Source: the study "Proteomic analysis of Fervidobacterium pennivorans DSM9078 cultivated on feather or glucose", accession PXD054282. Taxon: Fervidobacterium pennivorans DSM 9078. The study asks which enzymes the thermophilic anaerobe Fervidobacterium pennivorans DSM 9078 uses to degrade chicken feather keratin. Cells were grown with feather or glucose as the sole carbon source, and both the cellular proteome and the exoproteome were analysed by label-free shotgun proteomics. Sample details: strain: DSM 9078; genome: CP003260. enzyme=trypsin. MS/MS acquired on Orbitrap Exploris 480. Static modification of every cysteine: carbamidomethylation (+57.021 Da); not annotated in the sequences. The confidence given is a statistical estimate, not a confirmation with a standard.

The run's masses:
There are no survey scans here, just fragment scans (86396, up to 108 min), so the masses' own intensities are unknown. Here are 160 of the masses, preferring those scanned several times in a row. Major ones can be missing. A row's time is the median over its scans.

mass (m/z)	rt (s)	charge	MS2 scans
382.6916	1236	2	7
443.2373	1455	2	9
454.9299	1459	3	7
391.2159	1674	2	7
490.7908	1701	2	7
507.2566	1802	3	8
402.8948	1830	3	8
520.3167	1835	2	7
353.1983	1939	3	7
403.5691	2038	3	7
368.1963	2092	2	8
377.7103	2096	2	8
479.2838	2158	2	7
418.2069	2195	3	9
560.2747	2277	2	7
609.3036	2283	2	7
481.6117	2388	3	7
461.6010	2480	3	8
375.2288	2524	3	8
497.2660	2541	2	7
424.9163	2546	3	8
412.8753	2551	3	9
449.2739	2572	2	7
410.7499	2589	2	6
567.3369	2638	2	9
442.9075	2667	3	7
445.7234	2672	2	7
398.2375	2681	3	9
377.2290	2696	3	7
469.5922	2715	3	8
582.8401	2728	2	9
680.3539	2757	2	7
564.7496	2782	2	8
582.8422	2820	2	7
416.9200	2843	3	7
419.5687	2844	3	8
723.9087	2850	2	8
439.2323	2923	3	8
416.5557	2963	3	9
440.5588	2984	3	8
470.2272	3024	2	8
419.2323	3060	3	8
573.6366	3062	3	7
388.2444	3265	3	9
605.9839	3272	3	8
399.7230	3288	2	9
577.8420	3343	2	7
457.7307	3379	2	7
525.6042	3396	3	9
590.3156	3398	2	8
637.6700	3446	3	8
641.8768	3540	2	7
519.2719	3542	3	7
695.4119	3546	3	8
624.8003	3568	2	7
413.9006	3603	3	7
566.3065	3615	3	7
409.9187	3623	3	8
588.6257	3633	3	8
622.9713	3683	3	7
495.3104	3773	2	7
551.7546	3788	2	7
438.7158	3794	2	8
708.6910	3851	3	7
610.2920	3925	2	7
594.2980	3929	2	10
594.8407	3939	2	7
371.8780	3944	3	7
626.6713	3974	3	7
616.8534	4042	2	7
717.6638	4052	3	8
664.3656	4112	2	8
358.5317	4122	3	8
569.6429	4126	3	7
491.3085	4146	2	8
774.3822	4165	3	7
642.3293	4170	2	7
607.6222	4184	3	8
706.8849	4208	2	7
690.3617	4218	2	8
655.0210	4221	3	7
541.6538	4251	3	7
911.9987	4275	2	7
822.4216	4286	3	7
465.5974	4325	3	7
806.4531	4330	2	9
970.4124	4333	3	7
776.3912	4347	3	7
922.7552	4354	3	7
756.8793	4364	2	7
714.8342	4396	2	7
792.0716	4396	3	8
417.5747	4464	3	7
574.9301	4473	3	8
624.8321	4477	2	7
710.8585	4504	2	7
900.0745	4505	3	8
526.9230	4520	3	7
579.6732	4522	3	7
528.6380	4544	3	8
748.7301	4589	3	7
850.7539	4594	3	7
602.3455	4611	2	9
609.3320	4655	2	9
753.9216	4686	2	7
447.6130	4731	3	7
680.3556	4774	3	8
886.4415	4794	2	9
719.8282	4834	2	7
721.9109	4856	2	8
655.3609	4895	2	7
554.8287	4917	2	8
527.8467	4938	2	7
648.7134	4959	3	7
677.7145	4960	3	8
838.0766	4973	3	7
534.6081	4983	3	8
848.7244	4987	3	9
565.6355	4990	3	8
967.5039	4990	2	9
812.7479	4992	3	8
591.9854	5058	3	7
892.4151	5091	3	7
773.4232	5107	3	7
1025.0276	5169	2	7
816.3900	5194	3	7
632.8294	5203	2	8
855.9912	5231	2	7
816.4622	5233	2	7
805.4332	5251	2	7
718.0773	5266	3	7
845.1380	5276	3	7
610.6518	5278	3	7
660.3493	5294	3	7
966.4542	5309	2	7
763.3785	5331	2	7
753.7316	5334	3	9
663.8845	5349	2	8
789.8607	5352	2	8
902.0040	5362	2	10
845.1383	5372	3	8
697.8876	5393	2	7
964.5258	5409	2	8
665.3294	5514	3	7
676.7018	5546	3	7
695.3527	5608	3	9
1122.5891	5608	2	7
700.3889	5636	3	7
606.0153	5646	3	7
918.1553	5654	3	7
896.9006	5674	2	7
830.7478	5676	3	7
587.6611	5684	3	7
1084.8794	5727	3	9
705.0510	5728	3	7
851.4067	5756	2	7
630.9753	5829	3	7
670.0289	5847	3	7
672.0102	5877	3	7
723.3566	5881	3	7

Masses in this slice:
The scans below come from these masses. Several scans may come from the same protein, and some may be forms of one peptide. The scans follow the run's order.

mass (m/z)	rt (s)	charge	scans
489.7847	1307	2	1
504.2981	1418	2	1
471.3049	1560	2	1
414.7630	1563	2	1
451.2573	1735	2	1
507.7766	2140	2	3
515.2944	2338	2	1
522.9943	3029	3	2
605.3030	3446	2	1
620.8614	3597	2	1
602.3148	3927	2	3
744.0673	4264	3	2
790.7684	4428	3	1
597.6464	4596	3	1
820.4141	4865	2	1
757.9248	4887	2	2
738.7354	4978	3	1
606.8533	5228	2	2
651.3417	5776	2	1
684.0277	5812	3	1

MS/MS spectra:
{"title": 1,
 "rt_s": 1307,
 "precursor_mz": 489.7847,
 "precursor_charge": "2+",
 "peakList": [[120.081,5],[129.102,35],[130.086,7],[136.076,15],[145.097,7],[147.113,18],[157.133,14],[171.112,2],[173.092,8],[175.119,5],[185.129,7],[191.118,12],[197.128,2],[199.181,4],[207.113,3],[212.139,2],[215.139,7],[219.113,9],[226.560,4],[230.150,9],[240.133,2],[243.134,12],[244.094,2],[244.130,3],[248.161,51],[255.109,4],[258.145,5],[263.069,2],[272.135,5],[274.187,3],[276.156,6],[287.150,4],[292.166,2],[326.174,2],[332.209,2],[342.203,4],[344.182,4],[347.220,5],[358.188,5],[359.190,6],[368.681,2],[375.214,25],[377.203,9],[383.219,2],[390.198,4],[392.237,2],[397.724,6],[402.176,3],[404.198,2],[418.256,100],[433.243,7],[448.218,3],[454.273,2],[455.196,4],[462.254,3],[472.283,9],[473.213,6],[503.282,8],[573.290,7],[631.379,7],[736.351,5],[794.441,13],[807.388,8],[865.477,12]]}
Possible peptides:
* IAYKLNEK (99%)
Protein: ATP-dependent protease ATPase subunit HslU (hslU, H9UA01)
Matched peaks:
ion	m/z
y1	147.113
y2	276.156
y3	390.198
y4	503.282
y5	631.379
y6	794.441
y6 2+	397.724
y7	865.477
y7 2+	433.243
b2	185.129
y1-H2O	129.102
y1-NH3	130.086
y2-H2O	258.145
a2	157.133
immonium Y	136.076
Probable co-eluting peptide: TAAYGHFGR (2+, m/z 490.24): b2 173.092, y1 175.119, b3 244.130, y5 573.290, y6 736.351, y7 807.388

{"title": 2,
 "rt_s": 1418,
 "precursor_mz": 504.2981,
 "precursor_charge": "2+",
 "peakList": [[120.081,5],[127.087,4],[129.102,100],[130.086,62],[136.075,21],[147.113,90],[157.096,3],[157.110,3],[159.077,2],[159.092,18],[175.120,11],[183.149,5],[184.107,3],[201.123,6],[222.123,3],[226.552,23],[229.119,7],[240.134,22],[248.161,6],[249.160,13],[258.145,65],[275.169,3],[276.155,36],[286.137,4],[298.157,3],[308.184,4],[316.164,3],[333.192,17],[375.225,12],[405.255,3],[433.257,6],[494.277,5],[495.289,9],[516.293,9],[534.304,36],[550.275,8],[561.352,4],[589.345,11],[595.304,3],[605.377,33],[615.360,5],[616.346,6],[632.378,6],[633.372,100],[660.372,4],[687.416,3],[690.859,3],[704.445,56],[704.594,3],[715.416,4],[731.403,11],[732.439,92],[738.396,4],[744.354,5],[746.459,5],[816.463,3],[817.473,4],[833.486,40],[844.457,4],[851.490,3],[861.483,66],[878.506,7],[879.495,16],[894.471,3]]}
Possible peptides:
* RLYTVVEK (99%)
Protein: ATP-dependent protease ATPase subunit HslU (hslU, H9UA01)
Matched peaks:
ion	m/z
y1	147.113
y2	276.155
y3	375.225
y6	738.396
y7	851.490
b3	433.257
b4	534.304
b5	633.372
b6	732.439
b7	861.483
y1-H2O	129.102
y1-NH3	130.086
y2-H2O	258.145
b4-H2O	516.293
b5-H2O	615.360
b5-NH3	616.346
b5-H2O 2+	308.184
b6-NH3	715.416
b7-NH3	844.457
a5	605.377
a6	704.445
a7	833.486
parent-H2O 2+	495.289
TV internal	201.123
VE internal	229.119
immonium Y	136.075

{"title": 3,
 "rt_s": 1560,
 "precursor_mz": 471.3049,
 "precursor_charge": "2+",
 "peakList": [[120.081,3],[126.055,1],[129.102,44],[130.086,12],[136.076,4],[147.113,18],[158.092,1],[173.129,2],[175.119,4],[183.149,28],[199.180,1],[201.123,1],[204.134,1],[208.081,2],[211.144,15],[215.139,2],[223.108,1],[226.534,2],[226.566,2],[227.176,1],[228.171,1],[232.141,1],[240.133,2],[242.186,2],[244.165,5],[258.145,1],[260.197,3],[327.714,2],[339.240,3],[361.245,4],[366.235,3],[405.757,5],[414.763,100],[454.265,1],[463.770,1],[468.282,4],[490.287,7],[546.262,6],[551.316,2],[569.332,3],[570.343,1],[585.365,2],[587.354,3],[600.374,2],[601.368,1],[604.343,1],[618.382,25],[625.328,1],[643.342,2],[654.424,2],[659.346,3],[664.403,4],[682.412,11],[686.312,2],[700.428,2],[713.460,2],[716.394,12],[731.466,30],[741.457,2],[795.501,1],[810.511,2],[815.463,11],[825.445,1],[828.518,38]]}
Possible peptides:
* IPLKETLK (99%)
Protein: Riboflavin transporter (Ferpe_0094, H9U9R3)
Matched peaks:
ion	m/z
y1	147.113
y2	260.197
y3	361.245
y4	490.287
y5	618.382
y6	731.466
y6 2+	366.235
y7	828.518
y7 2+	414.763
b2	211.144
b6	682.412
b7	795.501
y1-H2O	129.102
y1-NH3	130.086
y2-H2O	242.186
y5-H2O	600.374
y6-H2O	713.460
y7-H2O	810.511
y7-H2O 2+	405.757
b6-H2O	664.403
a2	183.149
TL internal	215.139
KE-H2O internal	240.133
KE internal	258.145
PLK internal	339.240
PLKE internal	468.282
PLKET internal	569.332

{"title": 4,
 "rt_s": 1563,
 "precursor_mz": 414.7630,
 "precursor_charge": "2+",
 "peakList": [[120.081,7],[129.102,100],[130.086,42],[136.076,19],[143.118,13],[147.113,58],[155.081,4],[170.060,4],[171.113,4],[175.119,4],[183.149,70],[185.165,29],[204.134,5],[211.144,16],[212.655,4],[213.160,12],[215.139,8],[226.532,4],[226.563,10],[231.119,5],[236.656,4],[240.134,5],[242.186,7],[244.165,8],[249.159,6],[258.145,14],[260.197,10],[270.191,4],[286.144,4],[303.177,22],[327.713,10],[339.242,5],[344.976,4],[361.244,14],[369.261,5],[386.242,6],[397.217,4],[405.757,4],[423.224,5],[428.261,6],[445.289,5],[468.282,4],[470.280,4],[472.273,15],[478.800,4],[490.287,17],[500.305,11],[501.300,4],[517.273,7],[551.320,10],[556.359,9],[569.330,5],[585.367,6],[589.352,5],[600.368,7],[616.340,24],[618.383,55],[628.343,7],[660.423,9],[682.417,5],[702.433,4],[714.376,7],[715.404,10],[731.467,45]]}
Compared with scan 3, this peptide measures about 113.08 Da lighter. The peaks in common include scan 3's y1, y2, y3, y4, y5 and y6. Shifted by that mass: scan 3's b6 to 569.330 (b5 here), b7 to 682.417 (b6 here).
Possible peptides:
* PLKETLK (99%)
Protein: Riboflavin transporter (Ferpe_0094, H9U9R3)
Matched peaks:
ion	m/z
y1	147.113
y2	260.197
y3	361.244
y4	490.287
y5	618.383
y6	731.467
b2	211.144
b3	339.242
b4	468.282
b5	569.330
b6	682.417
y1-H2O	129.102
y1-NH3	130.086
y2-H2O	242.186
y4-H2O	472.273
y5-H2O	600.368
b5-H2O	551.320
a2	183.149
parent-H2O 2+	405.757
TL internal	215.139
KE-H2O internal	240.134
KE internal	258.145

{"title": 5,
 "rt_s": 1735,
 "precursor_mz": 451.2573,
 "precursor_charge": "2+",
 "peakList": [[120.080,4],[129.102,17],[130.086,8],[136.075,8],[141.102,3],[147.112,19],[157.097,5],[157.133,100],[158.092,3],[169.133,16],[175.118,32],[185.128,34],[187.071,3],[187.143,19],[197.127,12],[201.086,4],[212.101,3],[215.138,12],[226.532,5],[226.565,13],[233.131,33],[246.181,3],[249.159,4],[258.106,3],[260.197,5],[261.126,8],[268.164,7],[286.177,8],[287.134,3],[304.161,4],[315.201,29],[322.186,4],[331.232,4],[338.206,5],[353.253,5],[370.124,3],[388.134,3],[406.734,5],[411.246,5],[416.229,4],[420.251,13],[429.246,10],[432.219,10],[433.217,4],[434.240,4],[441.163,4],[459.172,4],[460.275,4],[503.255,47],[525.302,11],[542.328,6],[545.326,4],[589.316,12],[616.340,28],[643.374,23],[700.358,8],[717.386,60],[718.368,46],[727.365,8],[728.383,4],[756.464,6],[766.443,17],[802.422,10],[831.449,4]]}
Possible peptides:
* ALTLAQER (95%)
Protein: ATP-dependent protease ATPase subunit HslU (hslU, H9UA01)
Matched peaks:
ion	m/z
y1	175.118
y2	304.161
y3	432.219
y4	503.255
y5	616.340
y6	717.386
b2	185.128
b3	286.177
y1-NH3	158.092
y2-NH3	287.134
y6-NH3	700.358
y7-H2O 2+	406.734
b3-H2O	268.164
a2	157.133
LT-CO internal	187.143
LT-H2O internal	197.127
LT internal	215.138
QE internal	258.106
Probable co-eluting peptide: M(+15.99)LTINPAK (2+, m/z 452.25): y1 147.112, b2 261.126, y3 315.201, y4 429.246, y5 542.328, y6 643.374, y7 756.464

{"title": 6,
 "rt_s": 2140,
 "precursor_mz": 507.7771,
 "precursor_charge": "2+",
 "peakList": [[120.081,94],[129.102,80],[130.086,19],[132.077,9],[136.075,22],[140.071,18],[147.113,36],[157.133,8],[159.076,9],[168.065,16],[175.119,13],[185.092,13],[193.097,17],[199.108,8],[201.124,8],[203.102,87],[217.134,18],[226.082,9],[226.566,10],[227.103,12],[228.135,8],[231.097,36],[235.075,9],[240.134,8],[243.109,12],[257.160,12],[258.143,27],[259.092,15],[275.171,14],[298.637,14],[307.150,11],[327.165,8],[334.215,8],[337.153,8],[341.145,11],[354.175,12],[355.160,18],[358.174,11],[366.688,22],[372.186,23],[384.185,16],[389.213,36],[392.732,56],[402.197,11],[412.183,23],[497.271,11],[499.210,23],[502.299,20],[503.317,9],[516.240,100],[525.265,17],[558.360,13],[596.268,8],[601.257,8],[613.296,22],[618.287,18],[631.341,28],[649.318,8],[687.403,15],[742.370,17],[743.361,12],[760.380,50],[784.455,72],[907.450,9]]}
Possible peptides:
* TEPENALLK (98%)
Protein: ATP-dependent protease ATPase subunit HslU (hslU, H9UA01)
Matched peaks:
ion	m/z
y1	147.113
y5	558.360
y6	687.403
y7	784.455
y7 2+	392.732
b2	231.097
y1-H2O	129.102
y1-NH3	130.086
a2	203.102
PEN internal	341.145
PENA internal	412.183
PENAL internal	525.265

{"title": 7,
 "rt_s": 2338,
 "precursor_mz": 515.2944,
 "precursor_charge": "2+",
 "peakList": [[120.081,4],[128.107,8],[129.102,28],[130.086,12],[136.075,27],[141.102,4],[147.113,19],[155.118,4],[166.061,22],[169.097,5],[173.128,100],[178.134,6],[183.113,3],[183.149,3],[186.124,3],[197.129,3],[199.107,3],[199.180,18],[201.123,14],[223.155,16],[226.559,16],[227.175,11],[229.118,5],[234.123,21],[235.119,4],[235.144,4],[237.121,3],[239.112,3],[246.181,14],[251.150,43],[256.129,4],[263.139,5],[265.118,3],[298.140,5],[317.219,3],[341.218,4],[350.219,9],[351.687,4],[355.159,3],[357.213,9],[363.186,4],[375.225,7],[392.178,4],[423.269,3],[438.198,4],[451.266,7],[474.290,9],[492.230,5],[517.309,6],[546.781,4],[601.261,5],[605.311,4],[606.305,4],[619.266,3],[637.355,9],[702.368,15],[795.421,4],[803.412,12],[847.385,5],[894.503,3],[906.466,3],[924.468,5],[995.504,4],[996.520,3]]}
Possible peptides:
* ILTPIESEK (99%)
Protein: ATP-dependent protease ATPase subunit HslU (hslU, H9UA01)
Matched peaks:
ion	m/z
y1	147.113
y3	363.186
y4	492.230
y5	605.311
y6	702.368
y6 2+	351.687
y7	803.412
b2	227.175
y1-H2O	129.102
y1-NH3	130.086
a2	199.180
Probable co-eluting peptide: TVLHPAEGTYVEVK (3+, m/z 514.94): b2 201.123, y2 246.181, y3 375.225, b4 451.266, y4 474.290, y5 637.355, y7 795.421, b9 906.466, y8 924.468, y9 995.504

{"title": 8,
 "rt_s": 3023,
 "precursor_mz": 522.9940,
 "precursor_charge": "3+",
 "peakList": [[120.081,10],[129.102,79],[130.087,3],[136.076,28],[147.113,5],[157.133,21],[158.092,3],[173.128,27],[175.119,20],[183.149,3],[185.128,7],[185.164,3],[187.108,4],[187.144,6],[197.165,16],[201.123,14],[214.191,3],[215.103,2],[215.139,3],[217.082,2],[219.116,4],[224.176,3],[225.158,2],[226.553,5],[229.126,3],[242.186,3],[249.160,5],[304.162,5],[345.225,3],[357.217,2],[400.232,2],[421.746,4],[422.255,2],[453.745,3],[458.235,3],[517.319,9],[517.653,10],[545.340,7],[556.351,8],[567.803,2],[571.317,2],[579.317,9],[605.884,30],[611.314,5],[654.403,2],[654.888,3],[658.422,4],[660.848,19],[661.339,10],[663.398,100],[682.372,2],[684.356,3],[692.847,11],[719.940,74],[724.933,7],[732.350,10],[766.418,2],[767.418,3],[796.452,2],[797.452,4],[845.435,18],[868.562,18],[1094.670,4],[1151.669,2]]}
Possible peptides: no peptide assigned

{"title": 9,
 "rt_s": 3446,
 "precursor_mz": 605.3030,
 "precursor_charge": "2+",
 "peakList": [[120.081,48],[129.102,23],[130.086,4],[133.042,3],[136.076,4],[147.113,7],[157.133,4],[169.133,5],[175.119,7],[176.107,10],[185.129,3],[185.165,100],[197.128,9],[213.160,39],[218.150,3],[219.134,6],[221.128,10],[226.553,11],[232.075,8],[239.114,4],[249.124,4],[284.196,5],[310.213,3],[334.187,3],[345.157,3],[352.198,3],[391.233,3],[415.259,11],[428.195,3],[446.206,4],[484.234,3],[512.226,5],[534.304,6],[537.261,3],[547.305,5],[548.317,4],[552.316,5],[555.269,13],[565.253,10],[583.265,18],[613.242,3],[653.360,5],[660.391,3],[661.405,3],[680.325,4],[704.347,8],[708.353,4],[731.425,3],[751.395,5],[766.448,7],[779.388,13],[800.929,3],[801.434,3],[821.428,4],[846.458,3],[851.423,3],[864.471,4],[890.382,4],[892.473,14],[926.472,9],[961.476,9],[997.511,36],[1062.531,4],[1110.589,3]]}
Possible peptides:
* FTDDAISEIAK (98%)
Protein: ATP-dependent protease ATPase subunit HslU (hslU, H9UA01)
Matched peaks:
ion	m/z
y1	147.113
y2	218.150
y5	547.305
y6	660.391
y7	731.425
y8	846.458
y9	961.476
y10	1062.531
b2	249.124
y1-H2O	129.102
y1-NH3	130.086
a2	221.128
immonium F	120.081

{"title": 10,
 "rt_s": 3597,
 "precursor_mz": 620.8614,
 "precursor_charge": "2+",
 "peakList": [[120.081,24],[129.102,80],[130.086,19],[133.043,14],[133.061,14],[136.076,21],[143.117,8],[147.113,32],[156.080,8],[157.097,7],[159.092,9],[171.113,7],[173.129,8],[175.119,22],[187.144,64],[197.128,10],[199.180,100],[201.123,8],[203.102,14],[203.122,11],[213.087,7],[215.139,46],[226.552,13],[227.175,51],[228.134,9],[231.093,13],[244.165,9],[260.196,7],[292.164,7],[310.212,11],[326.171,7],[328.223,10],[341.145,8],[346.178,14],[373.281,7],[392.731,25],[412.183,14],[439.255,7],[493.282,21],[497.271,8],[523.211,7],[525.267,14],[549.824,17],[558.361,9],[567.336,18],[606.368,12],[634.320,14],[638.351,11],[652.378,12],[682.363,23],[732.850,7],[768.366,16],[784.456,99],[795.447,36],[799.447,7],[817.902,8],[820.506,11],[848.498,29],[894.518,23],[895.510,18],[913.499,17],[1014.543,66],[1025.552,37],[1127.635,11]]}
Against scan 6, the neutral mass is about 226.17 Da heavier. Shared peaks include that scan's y1, y5, y7 and y7 2+.
Possible peptides:
* ILTEPENALLK (99%)
Protein: ATP-dependent protease ATPase subunit HslU (hslU, H9UA01)
Matched peaks:
ion	m/z
y1	147.113
y2	260.196
y3	373.281
y5	558.361
y7	784.456
y7 2+	392.731
y8	913.499
y9	1014.543
y10	1127.635
b2	227.175
b3	328.223
y1-H2O	129.102
y1-NH3	130.086
b3-H2O	310.212
b4-H2O	439.255
a2	199.180
PEN internal	341.145
PENA internal	412.183
PENAL internal	525.267
PENALL internal	638.351

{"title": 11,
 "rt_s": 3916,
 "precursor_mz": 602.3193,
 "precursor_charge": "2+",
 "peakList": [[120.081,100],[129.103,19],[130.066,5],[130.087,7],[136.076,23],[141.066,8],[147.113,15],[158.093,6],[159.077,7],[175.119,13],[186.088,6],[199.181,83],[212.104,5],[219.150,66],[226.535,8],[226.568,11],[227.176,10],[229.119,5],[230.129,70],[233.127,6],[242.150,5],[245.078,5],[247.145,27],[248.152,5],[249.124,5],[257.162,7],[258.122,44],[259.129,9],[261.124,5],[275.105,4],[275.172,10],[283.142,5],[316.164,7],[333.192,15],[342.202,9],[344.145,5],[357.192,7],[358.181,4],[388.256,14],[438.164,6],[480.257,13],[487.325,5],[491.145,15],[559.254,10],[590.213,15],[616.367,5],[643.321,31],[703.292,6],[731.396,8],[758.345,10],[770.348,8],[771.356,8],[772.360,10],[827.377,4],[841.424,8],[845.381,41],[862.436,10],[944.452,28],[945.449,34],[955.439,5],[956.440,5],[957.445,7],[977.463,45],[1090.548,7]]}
Possible peptides:
* LIDMDEVIQK (99%)
Protein: ATP-dependent protease ATPase subunit HslU (hslU, H9UA01)
Matched peaks:
ion	m/z
y1	147.113
y2	275.172
y3	388.256
y4	487.325
y5	616.367
y6	731.396
y7	862.436
y8	977.463
y9	1090.548
b2	227.176
b3	342.202
y1-H2O	129.103
y1-NH3	130.087
y2-H2O	257.162
y6-H2O 2+	357.192
a2	199.181
DEV internal	344.145
DMDE internal	491.145

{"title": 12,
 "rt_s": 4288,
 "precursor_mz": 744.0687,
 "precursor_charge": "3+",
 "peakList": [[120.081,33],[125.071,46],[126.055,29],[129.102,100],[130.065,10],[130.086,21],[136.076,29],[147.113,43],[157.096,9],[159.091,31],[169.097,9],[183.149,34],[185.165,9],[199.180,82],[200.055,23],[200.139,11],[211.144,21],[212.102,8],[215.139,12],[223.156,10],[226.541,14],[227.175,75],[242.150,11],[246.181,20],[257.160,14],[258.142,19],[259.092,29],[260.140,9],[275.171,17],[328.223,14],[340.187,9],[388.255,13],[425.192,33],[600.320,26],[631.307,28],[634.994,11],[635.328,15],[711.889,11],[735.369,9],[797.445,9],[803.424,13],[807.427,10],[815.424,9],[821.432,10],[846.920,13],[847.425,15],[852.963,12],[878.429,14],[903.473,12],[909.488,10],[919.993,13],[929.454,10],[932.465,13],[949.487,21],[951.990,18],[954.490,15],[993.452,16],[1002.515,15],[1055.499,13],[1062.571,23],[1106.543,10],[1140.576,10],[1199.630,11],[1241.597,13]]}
Against scan 11, the neutral mass is about 1026.56 Da heavier. The peaks in common include scan 11's b2, y1, y2 and y3.
Possible peptides:
* ILTPIESEKLIDM(+15.99)DEVIQK (99%)
Protein: ATP-dependent protease ATPase subunit HslU (hslU, H9UA01)
Matched peaks:
ion	m/z
y1	147.113
y2	275.171
y3	388.255
y7	878.429
y8	993.452
y9	1106.543
y14 2+	846.920
y16 2+	951.990
y16 3+	634.994
y17 2+	1002.515
b2	227.175
b3	328.223
y1-H2O	129.102
y1-NH3	130.086
y2-H2O	257.160
y2-NH3	258.142
y8-CH4SO	929.454
y16-CH4SO 2+	919.993
a2	199.180
PIE internal	340.187
y16 3+ M+1	635.328
y14 2+ M+1	847.425

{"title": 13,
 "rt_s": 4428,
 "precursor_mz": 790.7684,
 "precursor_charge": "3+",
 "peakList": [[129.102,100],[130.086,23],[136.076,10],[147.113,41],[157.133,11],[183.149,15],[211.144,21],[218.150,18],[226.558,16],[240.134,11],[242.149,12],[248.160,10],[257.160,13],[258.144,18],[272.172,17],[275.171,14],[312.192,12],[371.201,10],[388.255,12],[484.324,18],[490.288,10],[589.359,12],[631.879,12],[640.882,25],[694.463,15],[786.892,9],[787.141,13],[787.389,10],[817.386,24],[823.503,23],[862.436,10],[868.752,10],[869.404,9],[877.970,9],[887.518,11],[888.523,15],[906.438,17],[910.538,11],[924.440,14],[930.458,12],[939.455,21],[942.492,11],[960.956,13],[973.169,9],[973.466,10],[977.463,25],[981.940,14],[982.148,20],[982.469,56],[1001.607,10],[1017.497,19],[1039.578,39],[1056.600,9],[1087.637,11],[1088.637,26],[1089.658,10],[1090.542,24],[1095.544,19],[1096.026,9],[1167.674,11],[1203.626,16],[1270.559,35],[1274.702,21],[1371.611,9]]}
Compared with scan 11, the neutral mass is about 1166.66 Da heavier. Shared peaks include scan 11's y1, y2, y3, y7, y8 and y9.
Possible peptides:
* RILTPIESEKLIDMDEVIQK (99%)
Protein: ATP-dependent protease ATPase subunit HslU (hslU, H9UA01)
Matched peaks:
ion	m/z
y1	147.113
y2	275.171
y3	388.255
y7	862.436
y8	977.463
y9	1090.542
y10	1203.626
b4	484.324
b6	694.463
b7	823.503
b8	910.538
b9	1039.578
b10	1167.674
b11 2+	640.882
b15 2+	877.970
b16 2+	942.492
y1-H2O	129.102
y1-NH3	130.086
y2-H2O	257.160
y2-NH3	258.144
b11-H2O 2+	631.879
LTP internal	312.192
Probable co-eluting peptide: TGM(+15.99)GESLNAIVELTK (2+, m/z 789.90): y2 248.160, y4 490.288, y5 589.359, y8 887.518, y10 1087.637

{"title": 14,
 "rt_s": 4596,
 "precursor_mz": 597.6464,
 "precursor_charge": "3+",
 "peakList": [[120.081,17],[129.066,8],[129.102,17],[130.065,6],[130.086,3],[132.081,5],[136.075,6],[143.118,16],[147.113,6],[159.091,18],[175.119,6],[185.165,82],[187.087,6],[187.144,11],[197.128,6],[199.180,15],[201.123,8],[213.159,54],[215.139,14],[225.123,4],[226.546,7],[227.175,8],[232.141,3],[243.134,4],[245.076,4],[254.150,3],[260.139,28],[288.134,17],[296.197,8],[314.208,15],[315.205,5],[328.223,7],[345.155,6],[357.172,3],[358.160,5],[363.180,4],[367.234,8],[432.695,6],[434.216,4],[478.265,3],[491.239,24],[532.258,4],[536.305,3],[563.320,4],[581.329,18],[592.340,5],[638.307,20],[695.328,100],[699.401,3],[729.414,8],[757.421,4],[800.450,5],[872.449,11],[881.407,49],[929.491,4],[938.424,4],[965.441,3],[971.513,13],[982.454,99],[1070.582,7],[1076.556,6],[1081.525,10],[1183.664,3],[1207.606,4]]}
Possible peptides:
* LLEDIMFEAPEVEKK (90%)
Protein: ATP-dependent protease ATPase subunit HslU (hslU, H9UA01)
Matched peaks:
ion	m/z
y1	147.113
y6	729.414
y7	800.450
y8	929.491
y9	1076.556
y10	1207.606
b2	227.175
y1-H2O	129.102
y1-NH3	130.086
a2	199.180
a3	328.223
immonium F	120.081
Probable co-eluting peptide: IVTWGFGAMGR (2+, m/z 597.81): y1 175.119, b2 213.159, y2 232.141, b3 314.208, y3 363.180, y4 434.216, y5 491.239, y6 638.307, y7 695.328, y8 881.407, y9 982.454, y10 1081.525

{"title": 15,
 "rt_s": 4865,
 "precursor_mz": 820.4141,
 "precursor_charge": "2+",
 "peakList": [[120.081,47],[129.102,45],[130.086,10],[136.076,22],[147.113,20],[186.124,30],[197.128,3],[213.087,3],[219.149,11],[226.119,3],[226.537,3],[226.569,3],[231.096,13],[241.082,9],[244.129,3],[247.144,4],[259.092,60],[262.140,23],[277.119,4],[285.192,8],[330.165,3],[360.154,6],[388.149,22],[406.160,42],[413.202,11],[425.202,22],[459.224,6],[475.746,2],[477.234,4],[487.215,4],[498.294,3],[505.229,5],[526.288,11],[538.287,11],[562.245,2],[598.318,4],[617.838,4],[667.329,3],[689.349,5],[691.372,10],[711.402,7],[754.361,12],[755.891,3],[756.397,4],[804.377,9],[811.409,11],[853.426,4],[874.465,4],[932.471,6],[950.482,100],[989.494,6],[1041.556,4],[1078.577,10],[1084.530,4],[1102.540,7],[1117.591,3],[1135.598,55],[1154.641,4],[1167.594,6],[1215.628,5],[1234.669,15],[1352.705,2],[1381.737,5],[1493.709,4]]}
Possible peptides: unknown

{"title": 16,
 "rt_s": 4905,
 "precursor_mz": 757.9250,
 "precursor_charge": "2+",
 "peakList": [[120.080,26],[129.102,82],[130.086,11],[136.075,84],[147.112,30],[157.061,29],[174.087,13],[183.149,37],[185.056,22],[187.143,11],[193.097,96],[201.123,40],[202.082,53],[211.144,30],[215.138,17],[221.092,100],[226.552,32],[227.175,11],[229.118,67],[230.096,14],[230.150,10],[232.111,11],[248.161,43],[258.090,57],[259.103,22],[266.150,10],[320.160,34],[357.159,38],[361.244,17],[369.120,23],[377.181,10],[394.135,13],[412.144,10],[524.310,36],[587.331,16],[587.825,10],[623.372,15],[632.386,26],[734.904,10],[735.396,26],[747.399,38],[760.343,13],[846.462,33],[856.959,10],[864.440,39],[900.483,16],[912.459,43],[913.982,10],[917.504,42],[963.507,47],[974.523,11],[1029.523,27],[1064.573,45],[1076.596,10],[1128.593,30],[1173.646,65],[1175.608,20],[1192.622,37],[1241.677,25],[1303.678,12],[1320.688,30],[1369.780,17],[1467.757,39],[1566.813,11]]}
Possible peptides:
* DLLPIVEGTTVTTR (90%)
Protein: ATP-dependent protease ATPase subunit HslU (hslU, H9UA01)
Matched peaks:
ion	m/z
y7	735.396
y8	864.440
y9	963.507
y10	1076.596
y11	1173.646
y11 2+	587.331
b2	229.118
a2	201.123
Probable co-eluting peptide: SNGSTLEDVKIVENYVYITK (3+, m/z 758.06): y1 147.112, b2 202.082, y2 248.161, b3 259.103, y3 361.244, y4 524.310, y5 623.372, y7 900.483, y8 1029.523, y9 1128.593, y10 1241.677

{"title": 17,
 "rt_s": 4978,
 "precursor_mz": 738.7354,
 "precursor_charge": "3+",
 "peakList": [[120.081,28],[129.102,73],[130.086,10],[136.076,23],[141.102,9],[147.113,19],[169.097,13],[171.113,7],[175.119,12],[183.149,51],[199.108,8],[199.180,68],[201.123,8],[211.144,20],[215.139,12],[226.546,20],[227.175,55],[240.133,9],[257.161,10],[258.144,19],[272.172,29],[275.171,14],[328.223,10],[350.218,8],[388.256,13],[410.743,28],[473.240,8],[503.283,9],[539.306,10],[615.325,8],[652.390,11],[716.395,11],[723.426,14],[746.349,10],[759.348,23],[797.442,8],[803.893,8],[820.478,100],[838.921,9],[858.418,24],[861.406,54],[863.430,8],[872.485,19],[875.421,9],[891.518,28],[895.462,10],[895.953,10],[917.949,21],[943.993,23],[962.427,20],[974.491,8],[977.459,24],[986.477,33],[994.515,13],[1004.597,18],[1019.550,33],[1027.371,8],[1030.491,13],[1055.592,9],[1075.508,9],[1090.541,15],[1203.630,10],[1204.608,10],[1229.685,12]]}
Relative to scan 12, the neutral mass is about 16.00 Da lighter. Shared peaks include that scan's b2, b3, y1, y2 and y3. Moved by the same mass, divided by the ion's charge: scan 12's y8 to 977.459, y9 to 1090.541, y14 2+ to 838.921, y16 2+ to 943.993, y17 2+ to 994.515.
Possible peptides:
* ILTPIESEKLIDMDEVIQK (99%)
Protein: ATP-dependent protease ATPase subunit HslU (hslU, H9UA01)
Matched peaks:
ion	m/z
y1	147.113
y2	275.171
y3	388.256
y8	977.459
y9	1090.541
y10	1203.630
y14 2+	838.921
y15 2+	895.462
y16 2+	943.993
y17 2+	994.515
b2	227.175
b3	328.223
y1-H2O	129.102
y1-NH3	130.086
y2-H2O	257.161
y2-NH3	258.144
a2	199.180
LIDM internal	473.240

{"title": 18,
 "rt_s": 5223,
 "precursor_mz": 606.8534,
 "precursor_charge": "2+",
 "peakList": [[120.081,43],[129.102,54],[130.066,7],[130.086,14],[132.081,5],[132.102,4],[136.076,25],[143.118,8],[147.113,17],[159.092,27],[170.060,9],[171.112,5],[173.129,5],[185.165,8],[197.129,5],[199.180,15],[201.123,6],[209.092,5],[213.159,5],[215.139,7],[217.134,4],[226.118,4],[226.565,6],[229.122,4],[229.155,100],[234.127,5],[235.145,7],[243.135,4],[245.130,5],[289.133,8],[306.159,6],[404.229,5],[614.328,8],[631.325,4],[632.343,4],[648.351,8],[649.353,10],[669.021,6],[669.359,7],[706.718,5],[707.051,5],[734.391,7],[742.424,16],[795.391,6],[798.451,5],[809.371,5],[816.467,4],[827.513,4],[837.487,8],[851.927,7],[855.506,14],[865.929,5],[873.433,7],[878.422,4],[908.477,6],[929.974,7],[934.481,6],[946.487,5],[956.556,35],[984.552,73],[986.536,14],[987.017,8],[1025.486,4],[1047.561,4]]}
Possible peptides:
* FPIRVELEPL (95%)
Protein: ATP-dependent protease ATPase subunit HslU (hslU, H9UA01)
Matched peaks:
ion	m/z
y1	132.102
y2	229.155
b2	245.130
b6	742.424
b7	855.506
b8	984.552
a2	217.134
a7	827.513
a8	956.556
immonium F	120.081

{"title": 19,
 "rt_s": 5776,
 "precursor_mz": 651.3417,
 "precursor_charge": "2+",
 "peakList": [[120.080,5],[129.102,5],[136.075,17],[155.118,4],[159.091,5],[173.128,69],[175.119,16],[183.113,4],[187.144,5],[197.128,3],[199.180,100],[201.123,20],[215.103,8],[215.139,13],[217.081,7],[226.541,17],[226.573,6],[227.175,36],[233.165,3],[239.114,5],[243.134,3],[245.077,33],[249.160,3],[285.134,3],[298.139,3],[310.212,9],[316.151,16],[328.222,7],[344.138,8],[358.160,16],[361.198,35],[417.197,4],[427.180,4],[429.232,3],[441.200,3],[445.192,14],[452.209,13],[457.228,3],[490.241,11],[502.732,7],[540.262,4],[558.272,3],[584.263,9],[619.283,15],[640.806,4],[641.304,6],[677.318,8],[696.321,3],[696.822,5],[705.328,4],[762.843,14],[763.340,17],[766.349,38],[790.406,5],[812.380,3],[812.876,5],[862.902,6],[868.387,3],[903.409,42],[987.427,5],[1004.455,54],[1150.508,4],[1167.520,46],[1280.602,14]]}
Possible peptides: no peptide assigned
A peptide near this m/z would explain some peaks: LLTVDELYTHFEEWR (3+, m/z 650.99): y1 175.119, b2 227.175, b3 328.222, y2 361.198, y3 490.241, y4 619.283, y5 766.349, y6 903.409, y7 1004.455, y8 1167.520, y9 1280.602

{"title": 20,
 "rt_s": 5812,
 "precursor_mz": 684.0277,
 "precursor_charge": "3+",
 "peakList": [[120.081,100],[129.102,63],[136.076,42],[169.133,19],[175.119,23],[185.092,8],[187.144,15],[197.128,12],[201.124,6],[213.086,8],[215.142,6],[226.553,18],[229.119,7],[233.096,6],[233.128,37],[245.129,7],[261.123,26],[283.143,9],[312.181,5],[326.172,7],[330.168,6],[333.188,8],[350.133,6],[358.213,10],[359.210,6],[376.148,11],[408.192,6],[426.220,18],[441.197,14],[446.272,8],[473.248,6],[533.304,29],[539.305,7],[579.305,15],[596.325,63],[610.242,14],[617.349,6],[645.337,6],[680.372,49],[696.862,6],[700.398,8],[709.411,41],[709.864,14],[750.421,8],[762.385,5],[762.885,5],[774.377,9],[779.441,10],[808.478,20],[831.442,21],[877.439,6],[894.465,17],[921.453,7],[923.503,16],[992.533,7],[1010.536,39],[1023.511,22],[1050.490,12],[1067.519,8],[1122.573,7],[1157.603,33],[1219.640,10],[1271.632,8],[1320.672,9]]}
Possible peptides: unidentified

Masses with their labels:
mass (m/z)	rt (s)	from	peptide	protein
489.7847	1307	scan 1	IAYKLNEK	hslU
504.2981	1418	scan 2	RLYTVVEK	hslU
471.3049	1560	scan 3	IPLKETLK	Riboflavin transporter (H9U9R3)
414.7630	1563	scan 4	PLKETLK	Riboflavin transporter (H9U9R3)
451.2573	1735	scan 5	ALTLAQER	hslU
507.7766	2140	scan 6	TEPENALLK	hslU
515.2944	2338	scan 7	ILTPIESEK	hslU
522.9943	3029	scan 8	unassigned	-
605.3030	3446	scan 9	FTDDAISEIAK	hslU
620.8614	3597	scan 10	ILTEPENALLK	hslU
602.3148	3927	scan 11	LIDMDEVIQK	hslU
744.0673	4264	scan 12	ILTPIESEKLIDM(+15.99)DEVIQK	hslU
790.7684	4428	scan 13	RILTPIESEKLIDMDEVIQK	hslU
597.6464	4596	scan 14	LLEDIMFEAPEVEKK	hslU
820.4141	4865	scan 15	unassigned	-
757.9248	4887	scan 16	DLLPIVEGTTVTTR	hslU
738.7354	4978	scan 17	ILTPIESEKLIDMDEVIQK	hslU
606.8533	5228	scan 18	FPIRVELEPL	hslU
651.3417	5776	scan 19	unassigned	-
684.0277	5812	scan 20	unassigned	-

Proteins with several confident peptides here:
- Scans 1, 2, 5, 6, 7, 9, 10, 11, 12, 13, 14, 16, 17 and 18: 13 peptides of ATP-dependent protease ATPase subunit HslU (hslU, H9UA01). These scans cover residues 247-274, 304-317, 350-359, 367-377, 392-410 and 418-440 of its 466 residues.
- Scans 3 and 4: 2 peptides of Riboflavin transporter (Ferpe_0094, H9U9R3). These scans cover residues 135-142 of its 174 residues.